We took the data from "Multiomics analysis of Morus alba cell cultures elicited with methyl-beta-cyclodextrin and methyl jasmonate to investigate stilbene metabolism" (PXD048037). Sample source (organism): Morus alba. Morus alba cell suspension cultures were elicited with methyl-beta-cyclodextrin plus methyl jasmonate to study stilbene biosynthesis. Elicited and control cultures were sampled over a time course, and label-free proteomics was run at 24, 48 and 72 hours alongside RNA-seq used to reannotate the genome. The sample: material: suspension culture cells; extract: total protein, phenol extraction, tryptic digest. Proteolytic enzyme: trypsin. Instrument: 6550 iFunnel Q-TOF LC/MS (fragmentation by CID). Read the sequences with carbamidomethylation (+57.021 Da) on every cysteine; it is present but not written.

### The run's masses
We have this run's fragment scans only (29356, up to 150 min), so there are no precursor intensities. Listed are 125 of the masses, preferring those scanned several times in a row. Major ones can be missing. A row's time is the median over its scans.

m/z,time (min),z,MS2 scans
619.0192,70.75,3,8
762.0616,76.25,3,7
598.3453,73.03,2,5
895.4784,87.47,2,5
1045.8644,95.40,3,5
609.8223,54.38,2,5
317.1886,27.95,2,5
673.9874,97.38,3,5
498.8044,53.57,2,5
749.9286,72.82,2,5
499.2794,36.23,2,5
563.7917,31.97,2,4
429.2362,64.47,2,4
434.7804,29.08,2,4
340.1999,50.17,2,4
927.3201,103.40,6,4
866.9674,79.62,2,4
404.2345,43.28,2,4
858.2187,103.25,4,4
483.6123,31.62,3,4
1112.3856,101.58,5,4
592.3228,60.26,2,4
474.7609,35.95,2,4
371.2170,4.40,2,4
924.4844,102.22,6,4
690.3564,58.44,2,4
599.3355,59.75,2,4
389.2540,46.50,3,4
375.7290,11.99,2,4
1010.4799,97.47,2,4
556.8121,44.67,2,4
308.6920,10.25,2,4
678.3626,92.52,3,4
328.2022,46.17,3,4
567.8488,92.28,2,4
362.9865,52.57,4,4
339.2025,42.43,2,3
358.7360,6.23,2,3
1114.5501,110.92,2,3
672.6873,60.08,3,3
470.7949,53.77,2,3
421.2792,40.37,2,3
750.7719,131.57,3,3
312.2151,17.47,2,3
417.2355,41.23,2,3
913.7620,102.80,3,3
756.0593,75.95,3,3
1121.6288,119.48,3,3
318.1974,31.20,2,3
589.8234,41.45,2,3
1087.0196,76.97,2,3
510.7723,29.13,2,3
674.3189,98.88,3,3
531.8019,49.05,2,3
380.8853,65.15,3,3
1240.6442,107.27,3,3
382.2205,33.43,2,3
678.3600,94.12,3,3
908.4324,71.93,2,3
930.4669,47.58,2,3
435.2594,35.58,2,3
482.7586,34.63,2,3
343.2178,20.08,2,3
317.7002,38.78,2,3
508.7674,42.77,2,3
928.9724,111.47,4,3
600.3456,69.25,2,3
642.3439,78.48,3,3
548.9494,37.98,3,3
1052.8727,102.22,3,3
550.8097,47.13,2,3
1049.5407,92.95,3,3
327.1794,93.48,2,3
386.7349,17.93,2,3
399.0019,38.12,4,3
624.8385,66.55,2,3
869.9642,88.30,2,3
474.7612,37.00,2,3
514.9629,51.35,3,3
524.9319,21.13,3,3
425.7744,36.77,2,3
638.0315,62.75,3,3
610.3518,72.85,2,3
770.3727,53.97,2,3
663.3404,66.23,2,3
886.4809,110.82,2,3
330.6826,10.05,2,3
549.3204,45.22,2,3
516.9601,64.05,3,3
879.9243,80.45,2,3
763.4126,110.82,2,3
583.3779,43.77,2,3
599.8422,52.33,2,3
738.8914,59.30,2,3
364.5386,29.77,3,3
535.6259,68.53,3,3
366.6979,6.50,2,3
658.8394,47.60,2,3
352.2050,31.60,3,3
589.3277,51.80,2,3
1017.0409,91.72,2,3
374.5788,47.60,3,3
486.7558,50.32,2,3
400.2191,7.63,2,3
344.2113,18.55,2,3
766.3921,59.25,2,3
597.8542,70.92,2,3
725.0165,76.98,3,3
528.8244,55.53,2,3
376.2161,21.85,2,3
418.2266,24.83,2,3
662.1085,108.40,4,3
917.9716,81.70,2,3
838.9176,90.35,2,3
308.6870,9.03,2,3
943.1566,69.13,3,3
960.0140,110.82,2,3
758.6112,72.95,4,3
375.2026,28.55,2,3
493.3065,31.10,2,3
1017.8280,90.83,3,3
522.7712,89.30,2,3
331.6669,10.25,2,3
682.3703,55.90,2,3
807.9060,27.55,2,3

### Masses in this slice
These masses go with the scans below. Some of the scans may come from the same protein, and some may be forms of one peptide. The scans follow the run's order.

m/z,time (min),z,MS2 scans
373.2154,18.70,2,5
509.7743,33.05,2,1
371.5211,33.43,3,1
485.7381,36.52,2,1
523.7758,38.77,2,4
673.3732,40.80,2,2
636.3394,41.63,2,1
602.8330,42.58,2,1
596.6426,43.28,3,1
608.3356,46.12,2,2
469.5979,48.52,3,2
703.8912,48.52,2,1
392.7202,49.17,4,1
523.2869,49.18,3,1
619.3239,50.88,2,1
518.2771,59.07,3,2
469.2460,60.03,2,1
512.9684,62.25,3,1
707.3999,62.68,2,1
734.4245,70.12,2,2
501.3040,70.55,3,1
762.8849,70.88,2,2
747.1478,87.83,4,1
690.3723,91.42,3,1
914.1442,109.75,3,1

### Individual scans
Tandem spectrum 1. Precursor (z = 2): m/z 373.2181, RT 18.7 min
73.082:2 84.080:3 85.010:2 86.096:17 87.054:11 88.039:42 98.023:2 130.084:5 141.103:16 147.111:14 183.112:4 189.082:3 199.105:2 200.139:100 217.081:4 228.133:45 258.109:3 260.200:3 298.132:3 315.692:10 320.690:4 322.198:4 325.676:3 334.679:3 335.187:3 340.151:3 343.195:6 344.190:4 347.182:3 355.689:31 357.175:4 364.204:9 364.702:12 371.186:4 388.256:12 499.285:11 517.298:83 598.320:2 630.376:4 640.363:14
Fragment ions: [(200.139, "a2"), (517.298, "y5"), (228.133, "b2"), (86.096, "Imm-L/I"), (147.111, "y1"), (364.702, "precursor-NH3 2+ isotope"), (499.285, "y5-H2O"), (87.054, "a1"), (315.692, "y6 2+"), (364.204, "precursor-NH3 2+"), (130.084, "y1-NH3"), (630.376, "y6"), (260.200, "y2"), (258.109, "int. AEG"), (84.080, "Imm-K-NH3"), (598.320, "b6")]
Candidates, best first:
#1 NIAEGLK selected as M+1 [30%]
#2 NLAEGLK selected as M+1 [30%]
#3 NIEAGLK selected as M+1 [5%]
#4 something else [35%]
From: VWFA domain-containing protein (L484_010148, W9RY76, Morus notabilis), if the peptide is right

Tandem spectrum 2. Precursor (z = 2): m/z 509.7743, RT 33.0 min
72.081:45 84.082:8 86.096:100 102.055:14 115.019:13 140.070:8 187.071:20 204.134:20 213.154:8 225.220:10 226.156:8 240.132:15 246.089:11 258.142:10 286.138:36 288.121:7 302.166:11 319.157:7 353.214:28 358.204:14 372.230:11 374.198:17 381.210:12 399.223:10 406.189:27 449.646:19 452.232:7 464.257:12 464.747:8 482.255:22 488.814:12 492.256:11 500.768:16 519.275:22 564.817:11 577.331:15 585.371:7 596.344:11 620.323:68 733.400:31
Fragment ions: [(86.096, "Imm-L/I"), (620.323, "y6"), (72.081, "Imm-V"), (286.138, "b3"), (733.400, "y7"), (406.189, "y4"), (482.255, "b5-H2O"), (519.275, "y5"), (187.071, "b2"), (204.134, "y2"), (500.768, "precursor-H2O 2+"), (358.204, "y7-H2O 2+"), (102.055, "a1"), (381.210, "b4-H2O"), (258.142, "a3"), (399.223, "b4"), (319.157, "y3")]
Candidates, best first:
#1 EGVITISDGK [99%]
From: Chaperonin CPN60-2 (L484_026878, W9RE69, Morus notabilis)

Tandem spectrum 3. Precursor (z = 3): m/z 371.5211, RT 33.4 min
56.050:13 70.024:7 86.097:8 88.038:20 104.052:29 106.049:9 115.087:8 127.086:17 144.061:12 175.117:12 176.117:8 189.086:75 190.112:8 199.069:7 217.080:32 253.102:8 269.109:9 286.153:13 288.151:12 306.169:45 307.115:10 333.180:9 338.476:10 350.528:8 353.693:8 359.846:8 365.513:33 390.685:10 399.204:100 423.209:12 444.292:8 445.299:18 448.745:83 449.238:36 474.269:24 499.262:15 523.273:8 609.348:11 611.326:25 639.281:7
Fragment ions: [(399.204, "y6 2+"), (448.745, "y7 2+"), (189.086, "a2"), (306.169, "y5 2+"), (365.513, "precursor-H2O 3+"), (217.080, "b2"), (611.326, "y5"), (474.269, "y4"), (88.038, "a1"), (499.262, "y8 2+"), (286.153, "y2-H2O"), (175.117, "y1"), (288.151, "a3"), (333.180, "y8 3+"), (199.069, "b2-H2O"), (639.281, "b5")]
Candidates, best first:
#1 DTVWHVAER [99%]
From: SHSP domain-containing protein (L484_005024, W9RRW7, Morus notabilis)

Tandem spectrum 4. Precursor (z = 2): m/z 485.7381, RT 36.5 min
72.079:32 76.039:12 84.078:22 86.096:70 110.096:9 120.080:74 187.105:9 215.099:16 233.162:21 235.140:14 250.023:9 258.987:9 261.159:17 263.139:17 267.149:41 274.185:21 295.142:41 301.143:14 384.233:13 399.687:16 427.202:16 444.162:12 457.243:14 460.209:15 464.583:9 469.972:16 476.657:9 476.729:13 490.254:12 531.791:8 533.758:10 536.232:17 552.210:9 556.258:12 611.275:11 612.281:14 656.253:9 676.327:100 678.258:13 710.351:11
Fragment ions: [(676.327, "y6"), (120.080, "Imm-F"), (267.149, "a2"), (295.142, "b2"), (72.079, "Imm-V"), (274.185, "y2"), (476.729, "precursor-H2O 2+"), (490.254, "y4")]
Candidates, best first:
#1 FFGETDVR [80%]
#2 something else [20%]
From: Nucleoporin autopeptidase (L484_011825, W9SV07, Morus notabilis), if the peptide is right

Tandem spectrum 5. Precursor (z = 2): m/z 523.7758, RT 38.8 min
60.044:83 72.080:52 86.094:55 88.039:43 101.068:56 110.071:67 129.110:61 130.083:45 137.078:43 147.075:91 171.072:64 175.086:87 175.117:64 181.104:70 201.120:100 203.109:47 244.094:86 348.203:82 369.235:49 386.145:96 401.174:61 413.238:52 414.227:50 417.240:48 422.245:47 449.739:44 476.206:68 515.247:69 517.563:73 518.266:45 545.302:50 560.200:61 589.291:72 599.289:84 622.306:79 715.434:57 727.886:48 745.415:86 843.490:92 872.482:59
Fragment ions: [(147.075, "a2"), (60.044, "a1"), (175.117, "y1"), (872.482, "y8"), (86.094, "Imm-L/I"), (72.080, "Imm-V"), (417.240, "y3"), (88.039, "Imm-D")]
Candidates, best first:
#1 SSGADLVEIR [90%]
From: Bifunctional 3-dehydroquinate dehydratase/shikimate dehydrogenase (L484_006716, W9RA22, Morus notabilis)

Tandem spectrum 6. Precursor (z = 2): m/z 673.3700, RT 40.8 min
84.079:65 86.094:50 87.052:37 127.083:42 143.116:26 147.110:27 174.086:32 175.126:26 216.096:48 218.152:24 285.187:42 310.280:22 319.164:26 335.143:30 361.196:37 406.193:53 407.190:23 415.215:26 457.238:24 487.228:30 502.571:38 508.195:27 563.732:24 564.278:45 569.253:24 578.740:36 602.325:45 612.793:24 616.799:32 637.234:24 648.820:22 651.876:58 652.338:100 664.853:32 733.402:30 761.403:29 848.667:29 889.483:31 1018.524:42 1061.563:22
Fragment ions: [(84.079, "Imm-K-NH3"), (406.193, "y4"), (86.094, "Imm-L/I"), (602.325, "y6-H2O"), (1018.524, "y10"), (664.853, "precursor-NH3 2+"), (889.483, "y9"), (733.402, "y7"), (147.110, "y1"), (319.164, "y3"), (457.238, "b4")]
Candidates, best first:
#1 VGK[Carbamyl]EGVITISDGK [45%]
#2 [Carbamyl]-VGKEGVITISDGK [40%]
#3 something else [15%]
From: Chaperonin CPN60-2 (L484_026878, W9RE69, Morus notabilis)

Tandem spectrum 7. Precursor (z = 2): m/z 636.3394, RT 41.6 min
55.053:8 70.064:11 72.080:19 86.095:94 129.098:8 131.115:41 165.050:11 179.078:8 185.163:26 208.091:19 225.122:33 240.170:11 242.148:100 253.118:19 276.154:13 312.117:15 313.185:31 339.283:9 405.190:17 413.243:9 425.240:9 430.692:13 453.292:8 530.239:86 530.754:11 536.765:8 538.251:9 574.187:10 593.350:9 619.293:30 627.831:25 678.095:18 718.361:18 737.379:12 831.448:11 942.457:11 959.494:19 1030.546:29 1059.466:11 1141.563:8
Fragment ions: [(242.148, "b2"), (86.095, "Imm-L/I"), (225.122, "b2-NH3"), (313.185, "b3"), (619.293, "y5"), (1030.546, "y9"), (627.831, "precursor-NH3 2+"), (959.494, "y8"), (72.080, "Imm-V"), (718.361, "y6"), (276.154, "y2"), (831.448, "y7"), (1141.563, "y10-NH3")]
Candidates, best first:
#1 LQAQLVDVEEK [90%]
From: Uncharacterized protein (L484_009331, W9R374, Morus notabilis)

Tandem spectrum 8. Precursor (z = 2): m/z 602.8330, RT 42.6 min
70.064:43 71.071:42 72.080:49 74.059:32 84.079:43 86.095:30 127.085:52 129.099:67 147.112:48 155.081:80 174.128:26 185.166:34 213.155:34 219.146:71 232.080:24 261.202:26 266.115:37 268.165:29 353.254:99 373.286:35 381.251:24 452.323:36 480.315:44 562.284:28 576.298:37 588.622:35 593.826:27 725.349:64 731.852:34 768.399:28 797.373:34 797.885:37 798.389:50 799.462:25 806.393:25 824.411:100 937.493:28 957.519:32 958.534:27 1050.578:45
Fragment ions: [(824.411, "y8"), (353.254, "a4"), (155.081, "b2"), (725.349, "y7"), (127.085, "a2"), (72.080, "Imm-V"), (147.112, "y1"), (1050.578, "y10"), (480.315, "b5"), (70.064, "Imm-P"), (452.323, "a5"), (74.059, "Imm-T"), (86.095, "Imm-L/I"), (268.165, "b3"), (562.284, "y6"), (937.493, "y9"), (593.826, "precursor-H2O 2+"), (806.393, "y8-H2O"), (381.251, "b4")]
Candidates, best first:
#1 GPLIVYGTEGAK [99%]
From: 60S ribosomal protein L4 (L484_003849, W9S2S7, Morus notabilis)

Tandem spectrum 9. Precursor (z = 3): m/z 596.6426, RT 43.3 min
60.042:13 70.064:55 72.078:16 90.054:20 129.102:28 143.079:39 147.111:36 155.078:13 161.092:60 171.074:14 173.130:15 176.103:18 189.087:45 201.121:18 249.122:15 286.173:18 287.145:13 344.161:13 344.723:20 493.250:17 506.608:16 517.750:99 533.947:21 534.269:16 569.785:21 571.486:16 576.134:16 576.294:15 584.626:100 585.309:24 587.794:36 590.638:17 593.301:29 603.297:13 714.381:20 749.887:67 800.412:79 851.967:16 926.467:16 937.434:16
Fragment ions: [(800.412, "y15 2+"), (749.887, "y14 2+"), (161.092, "a2"), (189.087, "b2"), (147.111, "y1"), (593.301, "y11 2+"), (129.102, "y1-H2O"), (533.947, "y15 3+"), (714.381, "y13 2+"), (201.121, "y4-NH3 2+"), (590.638, "precursor-H2O 3+"), (171.074, "b2-H2O"), (603.297, "b6")]
Candidates, best first:
#1 STTAELSTAHEELALSK [90%]
From: Uncharacterized protein (L484_009331, W9R374, Morus notabilis)

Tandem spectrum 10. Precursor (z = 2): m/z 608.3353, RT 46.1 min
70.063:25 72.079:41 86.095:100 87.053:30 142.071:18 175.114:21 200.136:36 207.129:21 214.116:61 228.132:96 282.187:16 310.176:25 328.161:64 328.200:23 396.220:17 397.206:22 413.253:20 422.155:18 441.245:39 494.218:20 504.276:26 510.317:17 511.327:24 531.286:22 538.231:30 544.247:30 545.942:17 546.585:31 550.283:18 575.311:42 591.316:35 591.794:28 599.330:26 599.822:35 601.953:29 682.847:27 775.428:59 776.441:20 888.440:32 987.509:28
Fragment ions: [(86.095, "Imm-L/I"), (328.161, "b3"), (214.116, "b2"), (775.428, "y7"), (575.311, "y5"), (72.079, "Imm-V"), (441.245, "b4"), (599.822, "precursor-NH3 2+"), (87.053, "Imm-N"), (504.276, "y4"), (599.330, "precursor-H2O 2+"), (550.283, "y10-NH3 2+")]
Candidates, best first:
#1 VNNISLAVSE[Methyl]R [85%]
#2 something else [15%]
From: Protein vip1 (L484_006763, W9RFG7, Morus notabilis)

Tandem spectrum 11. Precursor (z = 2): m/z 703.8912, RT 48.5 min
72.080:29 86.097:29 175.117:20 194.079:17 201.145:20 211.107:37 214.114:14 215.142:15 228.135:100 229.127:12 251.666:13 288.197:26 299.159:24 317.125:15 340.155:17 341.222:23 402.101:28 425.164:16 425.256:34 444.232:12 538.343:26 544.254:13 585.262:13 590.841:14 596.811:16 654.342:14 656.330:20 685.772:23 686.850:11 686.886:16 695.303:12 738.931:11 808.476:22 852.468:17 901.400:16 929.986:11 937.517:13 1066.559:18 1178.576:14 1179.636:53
Fragment ions: [(228.135, "b2"), (1179.636, "y10"), (211.107, "b2-NH3"), (425.256, "y3"), (72.080, "Imm-V"), (86.097, "Imm-L/I"), (288.197, "y2"), (538.343, "y4"), (341.222, "b3"), (808.476, "y7"), (175.117, "y1"), (656.330, "b6"), (1066.559, "y9"), (937.517, "y8")]
Candidates, best first:
#1 VQIEEGNVLHIR [99%]
From: SHSP domain-containing protein (L484_005024, W9RRW7, Morus notabilis)

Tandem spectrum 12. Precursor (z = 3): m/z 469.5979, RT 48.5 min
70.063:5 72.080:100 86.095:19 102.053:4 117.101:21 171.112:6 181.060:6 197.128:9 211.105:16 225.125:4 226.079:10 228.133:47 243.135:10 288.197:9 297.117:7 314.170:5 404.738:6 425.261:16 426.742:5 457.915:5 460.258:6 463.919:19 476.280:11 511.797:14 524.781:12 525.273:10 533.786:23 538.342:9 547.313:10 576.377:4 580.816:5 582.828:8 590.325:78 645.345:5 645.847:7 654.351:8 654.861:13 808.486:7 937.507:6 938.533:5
Same neutral mass as scan 11, at another charge and at about the same time. The peaks in common include scan 11's b2, y2, y3, y4, y7 and y8.
Fragment ions: [(72.080, "Imm-V"), (590.325, "y10 2+"), (228.133, "b2"), (533.786, "y9 2+"), (86.095, "Imm-L/I"), (463.919, "precursor-NH3 3+"), (425.261, "y3"), (211.105, "b2-NH3"), (524.781, "y9-H2O 2+"), (525.273, "y9-NH3 2+"), (243.135, "int. IE"), (288.197, "y2"), (538.342, "y4"), (654.351, "y11 2+"), (645.847, "y11-NH3 2+"), (808.486, "y7"), (460.258, "y8-H2O 2+"), (404.738, "y7 2+"), (937.507, "y8"), (645.345, "y11-H2O 2+")]
Candidates, best first:
#1 VQIEEGNVLHIR [99%]
From: SHSP domain-containing protein (L484_005024, W9RRW7, Morus notabilis)

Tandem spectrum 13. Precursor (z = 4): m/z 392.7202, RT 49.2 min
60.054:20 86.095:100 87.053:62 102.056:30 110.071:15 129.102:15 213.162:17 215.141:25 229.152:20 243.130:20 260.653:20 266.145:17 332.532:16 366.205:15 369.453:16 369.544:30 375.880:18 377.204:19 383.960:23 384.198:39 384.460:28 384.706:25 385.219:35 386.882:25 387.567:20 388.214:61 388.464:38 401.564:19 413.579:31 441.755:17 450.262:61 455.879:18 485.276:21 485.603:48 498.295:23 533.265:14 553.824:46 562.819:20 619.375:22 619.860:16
Fragment ions: [(86.095, "Imm-L/I"), (87.053, "a1"), (388.214, "precursor-H2O 4+"), (553.824, "y9-H2O 2+"), (388.464, "precursor-NH3 4+"), (385.219, "y6 2+"), (102.056, "Imm-E"), (498.295, "y8 2+"), (619.375, "y10 2+"), (485.276, "y12 3+"), (562.819, "y9 2+"), (441.755, "y7 2+"), (332.532, "y8 3+"), (110.071, "Imm-H"), (533.265, "b9 2+")]
Candidates, best first:
#1 NSELELLHESLKR [90%]
From: Uncharacterized protein (L484_009331, W9R374, Morus notabilis)

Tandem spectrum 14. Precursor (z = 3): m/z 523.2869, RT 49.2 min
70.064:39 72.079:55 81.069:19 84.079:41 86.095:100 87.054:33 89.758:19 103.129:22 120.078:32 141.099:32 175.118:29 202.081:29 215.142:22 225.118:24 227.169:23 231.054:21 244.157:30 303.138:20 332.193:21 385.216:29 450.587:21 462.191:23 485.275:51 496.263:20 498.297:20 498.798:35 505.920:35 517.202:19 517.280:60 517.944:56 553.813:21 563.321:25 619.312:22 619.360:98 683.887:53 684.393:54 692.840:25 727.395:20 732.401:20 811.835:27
Same neutral mass as scan 13, at another charge and at about the same time. The peaks in common include that scan's y6 2+, y8 2+ and y10 2+.
Fragment ions: [(86.095, "Imm-L/I"), (619.360, "y10 2+"), (517.280, "precursor-H2O 3+"), (684.393, "y11 2+ isotope"), (683.887, "y11 2+"), (84.079, "Imm-K-NH3"), (87.054, "a1"), (202.081, "b2"), (175.118, "y1"), (385.216, "y6 2+"), (553.813, "y9-H2O 2+"), (727.395, "y12 2+"), (498.297, "y8 2+")]
Candidates, best first:
#1 NSELELLHESLKR [99%]
From: Uncharacterized protein (L484_009331, W9R374, Morus notabilis)

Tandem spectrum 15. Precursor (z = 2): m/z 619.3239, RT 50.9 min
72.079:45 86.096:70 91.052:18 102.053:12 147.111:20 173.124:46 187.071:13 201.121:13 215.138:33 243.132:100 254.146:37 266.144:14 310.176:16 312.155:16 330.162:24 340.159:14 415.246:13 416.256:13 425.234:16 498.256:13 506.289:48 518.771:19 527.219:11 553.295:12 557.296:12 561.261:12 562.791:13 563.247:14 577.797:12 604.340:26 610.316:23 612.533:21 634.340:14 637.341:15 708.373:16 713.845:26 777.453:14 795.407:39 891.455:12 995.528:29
Fragment ions: [(243.132, "b2"), (86.096, "Imm-L/I"), (506.289, "y4"), (72.079, "Imm-V"), (795.407, "y7"), (215.138, "a2"), (995.528, "y9"), (330.162, "b3"), (610.316, "precursor-H2O 2+"), (147.111, "y1"), (425.234, "b4-H2O"), (708.373, "y6"), (310.176, "y2"), (312.155, "b3-H2O"), (637.341, "y5"), (201.121, "int. SI"), (498.256, "y9 2+"), (562.791, "y10 2+"), (891.455, "y8-NH3"), (102.053, "Imm-E")]
Candidates, best first:
#1 LESISAMPVYK [90%]
From: Nucleoporin autopeptidase (L484_011825, W9SV07, Morus notabilis)

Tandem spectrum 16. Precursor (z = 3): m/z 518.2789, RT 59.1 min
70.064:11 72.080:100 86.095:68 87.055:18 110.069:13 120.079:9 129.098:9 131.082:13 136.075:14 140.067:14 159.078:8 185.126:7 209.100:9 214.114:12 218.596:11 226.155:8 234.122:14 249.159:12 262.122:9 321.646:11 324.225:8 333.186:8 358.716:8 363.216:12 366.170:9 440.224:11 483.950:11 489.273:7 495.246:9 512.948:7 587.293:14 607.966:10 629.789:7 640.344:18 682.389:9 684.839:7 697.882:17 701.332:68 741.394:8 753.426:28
Fragment ions: [(72.080, "Imm-V"), (86.095, "Imm-L/I"), (701.332, "y6"), (753.426, "b7"), (87.055, "Imm-N"), (640.344, "b6"), (697.882, "y12 2+"), (587.293, "y5"), (131.082, "a2"), (110.069, "Imm-H"), (440.224, "y4"), (70.064, "Imm-P"), (120.079, "Imm-F"), (741.394, "y13 2+"), (159.078, "b2")]
Candidates, best first:
#1 ASIRPDIVNFVHAN [99%]
From: 60S ribosomal protein L4 (L484_003849, W9S2S7, Morus notabilis)

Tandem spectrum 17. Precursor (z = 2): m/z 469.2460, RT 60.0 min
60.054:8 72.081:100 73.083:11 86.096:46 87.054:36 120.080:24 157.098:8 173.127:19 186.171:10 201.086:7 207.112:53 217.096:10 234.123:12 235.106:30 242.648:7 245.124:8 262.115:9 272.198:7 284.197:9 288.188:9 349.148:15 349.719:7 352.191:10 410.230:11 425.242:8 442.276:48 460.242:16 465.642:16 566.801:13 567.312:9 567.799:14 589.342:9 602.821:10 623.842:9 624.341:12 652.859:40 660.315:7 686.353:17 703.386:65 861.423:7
Fragment ions: [(703.386, "y6"), (207.112, "a2"), (442.276, "y4"), (86.096, "Imm-L/I"), (87.054, "Imm-N"), (235.106, "b2"), (120.080, "Imm-F"), (686.353, "y6-NH3"), (460.242, "precursor-H2O 2+"), (349.148, "b3"), (234.123, "int. FN-CO"), (352.191, "y6 2+"), (217.096, "b2-H2O"), (589.342, "y5"), (262.115, "int. FN"), (425.242, "y4-NH3"), (245.124, "int. FP")]
Candidates, best first:
#1 SFNFPGLR [90%]
From: Mal d 1-associated protein (L484_016892, W9SK10, Morus notabilis)

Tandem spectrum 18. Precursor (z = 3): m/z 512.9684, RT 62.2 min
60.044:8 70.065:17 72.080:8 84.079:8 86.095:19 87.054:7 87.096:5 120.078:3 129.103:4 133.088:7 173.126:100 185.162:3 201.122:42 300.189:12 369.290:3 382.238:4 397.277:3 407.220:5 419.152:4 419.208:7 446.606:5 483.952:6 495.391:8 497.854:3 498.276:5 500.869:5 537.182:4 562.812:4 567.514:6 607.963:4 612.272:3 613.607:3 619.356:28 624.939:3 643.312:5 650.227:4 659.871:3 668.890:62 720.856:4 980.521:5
Fragment ions: [(173.126, "a2"), (668.890, "y11 2+"), (201.122, "b2"), (619.356, "y10 2+"), (86.095, "Imm-L/I"), (70.065, "Imm-P"), (300.189, "b3"), (72.080, "Imm-V"), (60.044, "a1"), (84.079, "Imm-K-NH3"), (562.812, "y9 2+"), (129.103, "y1-H2O"), (612.272, "int. PAEQW")]
Candidates, best first:
#1 SLVIRPAEQWPLK [85%]
#2 something else [15%]
From: Nucleoporin autopeptidase (L484_011825, W9SV07, Morus notabilis)

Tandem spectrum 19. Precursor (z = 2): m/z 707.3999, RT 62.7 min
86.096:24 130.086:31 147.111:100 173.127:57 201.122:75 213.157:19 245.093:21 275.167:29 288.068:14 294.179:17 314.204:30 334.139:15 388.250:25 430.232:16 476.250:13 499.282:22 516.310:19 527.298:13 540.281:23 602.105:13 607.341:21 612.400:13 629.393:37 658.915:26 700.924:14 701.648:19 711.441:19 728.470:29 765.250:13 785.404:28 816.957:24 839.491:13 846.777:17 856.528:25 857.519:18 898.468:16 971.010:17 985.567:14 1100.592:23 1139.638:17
Fragment ions: [(147.111, "y1"), (201.122, "b2"), (173.127, "a2"), (629.393, "y5"), (130.086, "y1-NH3"), (314.204, "b3"), (728.470, "y6"), (275.167, "y2"), (785.404, "b7"), (856.528, "y7"), (388.250, "y3"), (86.096, "Imm-L/I"), (1100.592, "y9"), (499.282, "y4-NH3"), (607.341, "y10 2+"), (213.157, "int. VI"), (711.441, "y6-NH3"), (516.310, "y4"), (1139.638, "b10"), (985.567, "y8"), (839.491, "y7-NH3")]
Candidates, best first:
#1 SLLDEQVIQLQK [99%]
From: Uncharacterized protein (L484_009331, W9R374, Morus notabilis)

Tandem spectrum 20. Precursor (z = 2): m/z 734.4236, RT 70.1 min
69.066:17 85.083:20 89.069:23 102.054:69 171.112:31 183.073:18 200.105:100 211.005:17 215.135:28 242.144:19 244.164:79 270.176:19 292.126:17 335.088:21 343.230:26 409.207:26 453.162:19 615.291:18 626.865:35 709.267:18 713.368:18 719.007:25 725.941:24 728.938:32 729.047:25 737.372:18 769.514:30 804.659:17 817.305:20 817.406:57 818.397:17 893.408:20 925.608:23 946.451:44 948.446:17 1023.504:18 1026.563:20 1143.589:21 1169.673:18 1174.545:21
Fragment ions: [(200.105, "b2"), (244.164, "y2"), (102.054, "Imm-E"), (769.514, "y7"), (343.230, "y3"), (925.608, "y9"), (1026.563, "b10"), (183.073, "b2-NH3"), (1169.673, "y11")]
Candidates, best first:
#1 AQVEN[Deamidated]GVLTIVVPK [95%]
From: SHSP domain-containing protein (L484_005024, W9RRW7, Morus notabilis)

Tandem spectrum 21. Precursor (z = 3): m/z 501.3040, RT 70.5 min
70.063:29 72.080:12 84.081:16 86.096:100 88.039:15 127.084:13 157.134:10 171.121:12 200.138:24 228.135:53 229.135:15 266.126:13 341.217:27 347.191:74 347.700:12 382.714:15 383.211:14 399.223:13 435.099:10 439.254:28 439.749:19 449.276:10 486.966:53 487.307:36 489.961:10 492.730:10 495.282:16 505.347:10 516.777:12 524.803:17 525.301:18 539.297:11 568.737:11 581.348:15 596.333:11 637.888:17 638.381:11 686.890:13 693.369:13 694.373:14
Fragment ions: [(86.096, "Imm-L/I"), (347.191, "y7 2+"), (228.135, "b2"), (70.063, "Imm-P"), (439.254, "y9 2+"), (341.217, "b3"), (200.138, "a2"), (525.301, "y10 2+ isotope"), (637.888, "y12 2+"), (524.803, "y10 2+"), (382.714, "y8 2+"), (581.348, "y11 2+"), (693.369, "y7"), (596.333, "y6"), (539.297, "y5")]
Candidates, best first:
#1 LNLLK[Carbamyl]LAPGGHLGR [90%]
From: 60S ribosomal protein L4 (L484_003849, W9S2S7, Morus notabilis)

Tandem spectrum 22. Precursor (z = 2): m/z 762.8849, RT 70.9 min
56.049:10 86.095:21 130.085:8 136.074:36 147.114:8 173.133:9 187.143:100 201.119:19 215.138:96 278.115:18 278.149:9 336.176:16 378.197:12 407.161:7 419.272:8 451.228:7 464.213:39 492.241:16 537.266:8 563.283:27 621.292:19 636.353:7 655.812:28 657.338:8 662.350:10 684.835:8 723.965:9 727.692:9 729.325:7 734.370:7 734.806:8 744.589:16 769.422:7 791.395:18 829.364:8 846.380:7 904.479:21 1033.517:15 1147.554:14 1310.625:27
Fragment ions: [(187.143, "a2"), (215.138, "b2"), (464.213, "y4"), (136.074, "Imm-Y"), (655.812, "y11 2+"), (1310.625, "y11"), (563.283, "y5"), (86.095, "Imm-L/I"), (904.479, "y8"), (621.292, "b5"), (791.395, "y7"), (492.241, "b4"), (1033.517, "y9"), (1147.554, "y10"), (378.197, "b3"), (662.350, "y6"), (278.149, "y2"), (147.114, "y1"), (130.085, "y1-NH3"), (846.380, "b7-NH3"), (734.370, "b6")]
Candidates, best first:
#1 TLYNELEVVEGMK [99%]
From: Chaperonin CPN60-2 (L484_026878, W9RE69, Morus notabilis)

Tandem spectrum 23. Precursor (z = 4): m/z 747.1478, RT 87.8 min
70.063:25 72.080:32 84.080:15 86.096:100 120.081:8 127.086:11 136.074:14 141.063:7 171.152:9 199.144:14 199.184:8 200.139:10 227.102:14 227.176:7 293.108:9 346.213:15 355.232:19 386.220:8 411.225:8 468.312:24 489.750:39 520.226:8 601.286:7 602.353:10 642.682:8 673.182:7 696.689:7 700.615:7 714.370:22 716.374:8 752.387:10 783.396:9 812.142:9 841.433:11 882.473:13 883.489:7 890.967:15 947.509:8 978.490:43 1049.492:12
Fragment ions: none made
Candidates, best first: unknown

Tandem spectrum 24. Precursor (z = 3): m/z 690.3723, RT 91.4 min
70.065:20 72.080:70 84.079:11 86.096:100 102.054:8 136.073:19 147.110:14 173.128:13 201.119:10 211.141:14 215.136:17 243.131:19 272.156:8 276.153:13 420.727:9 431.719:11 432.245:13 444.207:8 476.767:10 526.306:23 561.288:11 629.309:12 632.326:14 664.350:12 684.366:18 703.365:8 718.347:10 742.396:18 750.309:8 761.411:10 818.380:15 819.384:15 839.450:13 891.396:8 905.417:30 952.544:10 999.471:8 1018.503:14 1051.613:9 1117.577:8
Fragment ions: [(86.096, "Imm-L/I"), (72.080, "Imm-V"), (905.417, "y9"), (70.065, "Imm-P"), (243.131, "b2"), (742.396, "b7"), (684.366, "precursor-H2O 3+"), (215.136, "a2"), (819.384, "y8 isotope"), (818.380, "y8"), (1018.503, "y10"), (147.110, "y1"), (632.326, "y6"), (432.245, "y4"), (276.153, "y2"), (839.450, "b8"), (664.350, "y13 2+"), (629.309, "b6"), (561.288, "y5"), (952.544, "b9"), (1051.613, "b10"), (1117.577, "y11"), (703.365, "y7"), (102.054, "Imm-E"), (444.207, "y9-H2O 2+")]
Candidates, best first:
#1 IESVAELPLVISDAAEGVEK [99%]
From: 60S ribosomal protein L4 (L484_003849, W9S2S7, Morus notabilis)

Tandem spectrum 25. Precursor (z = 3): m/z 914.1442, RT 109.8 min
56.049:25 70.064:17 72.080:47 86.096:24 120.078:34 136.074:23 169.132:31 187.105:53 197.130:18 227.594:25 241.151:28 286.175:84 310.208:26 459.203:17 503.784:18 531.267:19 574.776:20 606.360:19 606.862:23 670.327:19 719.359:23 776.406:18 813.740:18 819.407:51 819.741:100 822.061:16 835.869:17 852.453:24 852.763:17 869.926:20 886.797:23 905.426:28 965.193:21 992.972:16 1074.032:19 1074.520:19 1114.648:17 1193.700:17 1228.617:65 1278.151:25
Fragment ions: none made
Candidates, best first: no reliable match

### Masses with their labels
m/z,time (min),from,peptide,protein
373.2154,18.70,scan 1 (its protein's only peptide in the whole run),NIAEGLK selected as M+1 (only a guess),"VWFA domain-containing protein (W9RY76), if the peptide is right (rests on one peptide)"
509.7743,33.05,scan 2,EGVITISDGK,Chaperonin CPN60-2 (W9RE69)
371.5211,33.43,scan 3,DTVWHVAER,SHSP domain-containing protein (W9RRW7)
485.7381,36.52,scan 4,FFGETDVR (uncertain),"Nucleoporin autopeptidase (W9SV07), if the peptide is right"
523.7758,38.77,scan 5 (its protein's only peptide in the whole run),SSGADLVEIR,Bifunctional 3-dehydroquinate dehydratase/shikimate dehydrogenase (W9RA22) (rests on one peptide)
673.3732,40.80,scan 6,VGK[Carbamyl]EGVITISDGK (site uncertain),Chaperonin CPN60-2 (W9RE69)
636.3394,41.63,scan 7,LQAQLVDVEEK,Uncharacterized protein (W9R374)
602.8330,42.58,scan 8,GPLIVYGTEGAK,60S ribosomal protein L4 (W9S2S7)
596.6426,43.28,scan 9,STTAELSTAHEELALSK,Uncharacterized protein (W9R374)
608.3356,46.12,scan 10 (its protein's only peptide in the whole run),VNNISLAVSE[Methyl]R,Protein vip1 (W9RFG7) (rests on one peptide)
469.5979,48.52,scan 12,VQIEEGNVLHIR,SHSP domain-containing protein (W9RRW7)
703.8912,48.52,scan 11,VQIEEGNVLHIR,SHSP domain-containing protein (W9RRW7)
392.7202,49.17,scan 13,NSELELLHESLKR,Uncharacterized protein (W9R374)
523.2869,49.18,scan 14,NSELELLHESLKR,Uncharacterized protein (W9R374)
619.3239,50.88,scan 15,LESISAMPVYK,Nucleoporin autopeptidase (W9SV07)
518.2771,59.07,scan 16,ASIRPDIVNFVHAN,60S ribosomal protein L4 (W9S2S7)
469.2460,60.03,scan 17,SFNFPGLR,Mal d 1-associated protein (W9SK10)
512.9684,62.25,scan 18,SLVIRPAEQWPLK,Nucleoporin autopeptidase (W9SV07)
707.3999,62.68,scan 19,SLLDEQVIQLQK,Uncharacterized protein (W9R374)
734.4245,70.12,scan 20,AQVEN[Deamidated]GVLTIVVPK,SHSP domain-containing protein (W9RRW7)
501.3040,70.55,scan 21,LNLLK[Carbamyl]LAPGGHLGR,60S ribosomal protein L4 (W9S2S7)
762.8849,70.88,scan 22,TLYNELEVVEGMK,Chaperonin CPN60-2 (W9RE69)
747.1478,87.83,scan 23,unknown,-
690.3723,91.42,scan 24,IESVAELPLVISDAAEGVEK,60S ribosomal protein L4 (W9S2S7)
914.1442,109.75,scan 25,unknown,-

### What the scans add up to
- Scans 2, 6 and 22: 3 peptides of Chaperonin CPN60-2 (L484_026878, W9RE69, Morus notabilis). These scans cover residues 200-225 of its 378 residues.
- Scans 3, 11, 12 and 20: 3 peptides of SHSP domain-containing protein (L484_005024, W9RRW7, Morus notabilis). These scans cover residues 55-66, 78-86 and 110-123 of its 141 residues.
- Scans 7, 9, 13, 14 and 19: 4 peptides of Uncharacterized protein (L484_009331, W9R374, Morus notabilis). These scans cover residues 151-161, 286-302, 795-807 and 1221-1232 of its 1381 residues.
- Scans 8, 16, 21 and 24: 4 peptides of 60S ribosomal protein L4 (L484_003849, W9S2S7, Morus notabilis). These scans cover residues 36-49, 150-169, 212-223 and 242-255 of its 408 residues.
- Scans 15 and 18: 2 peptides of Nucleoporin autopeptidase (L484_011825, W9SV07, Morus notabilis). These scans cover residues 364-374 and 734-746 of its 1018 residues. Scan 4 may belong here too.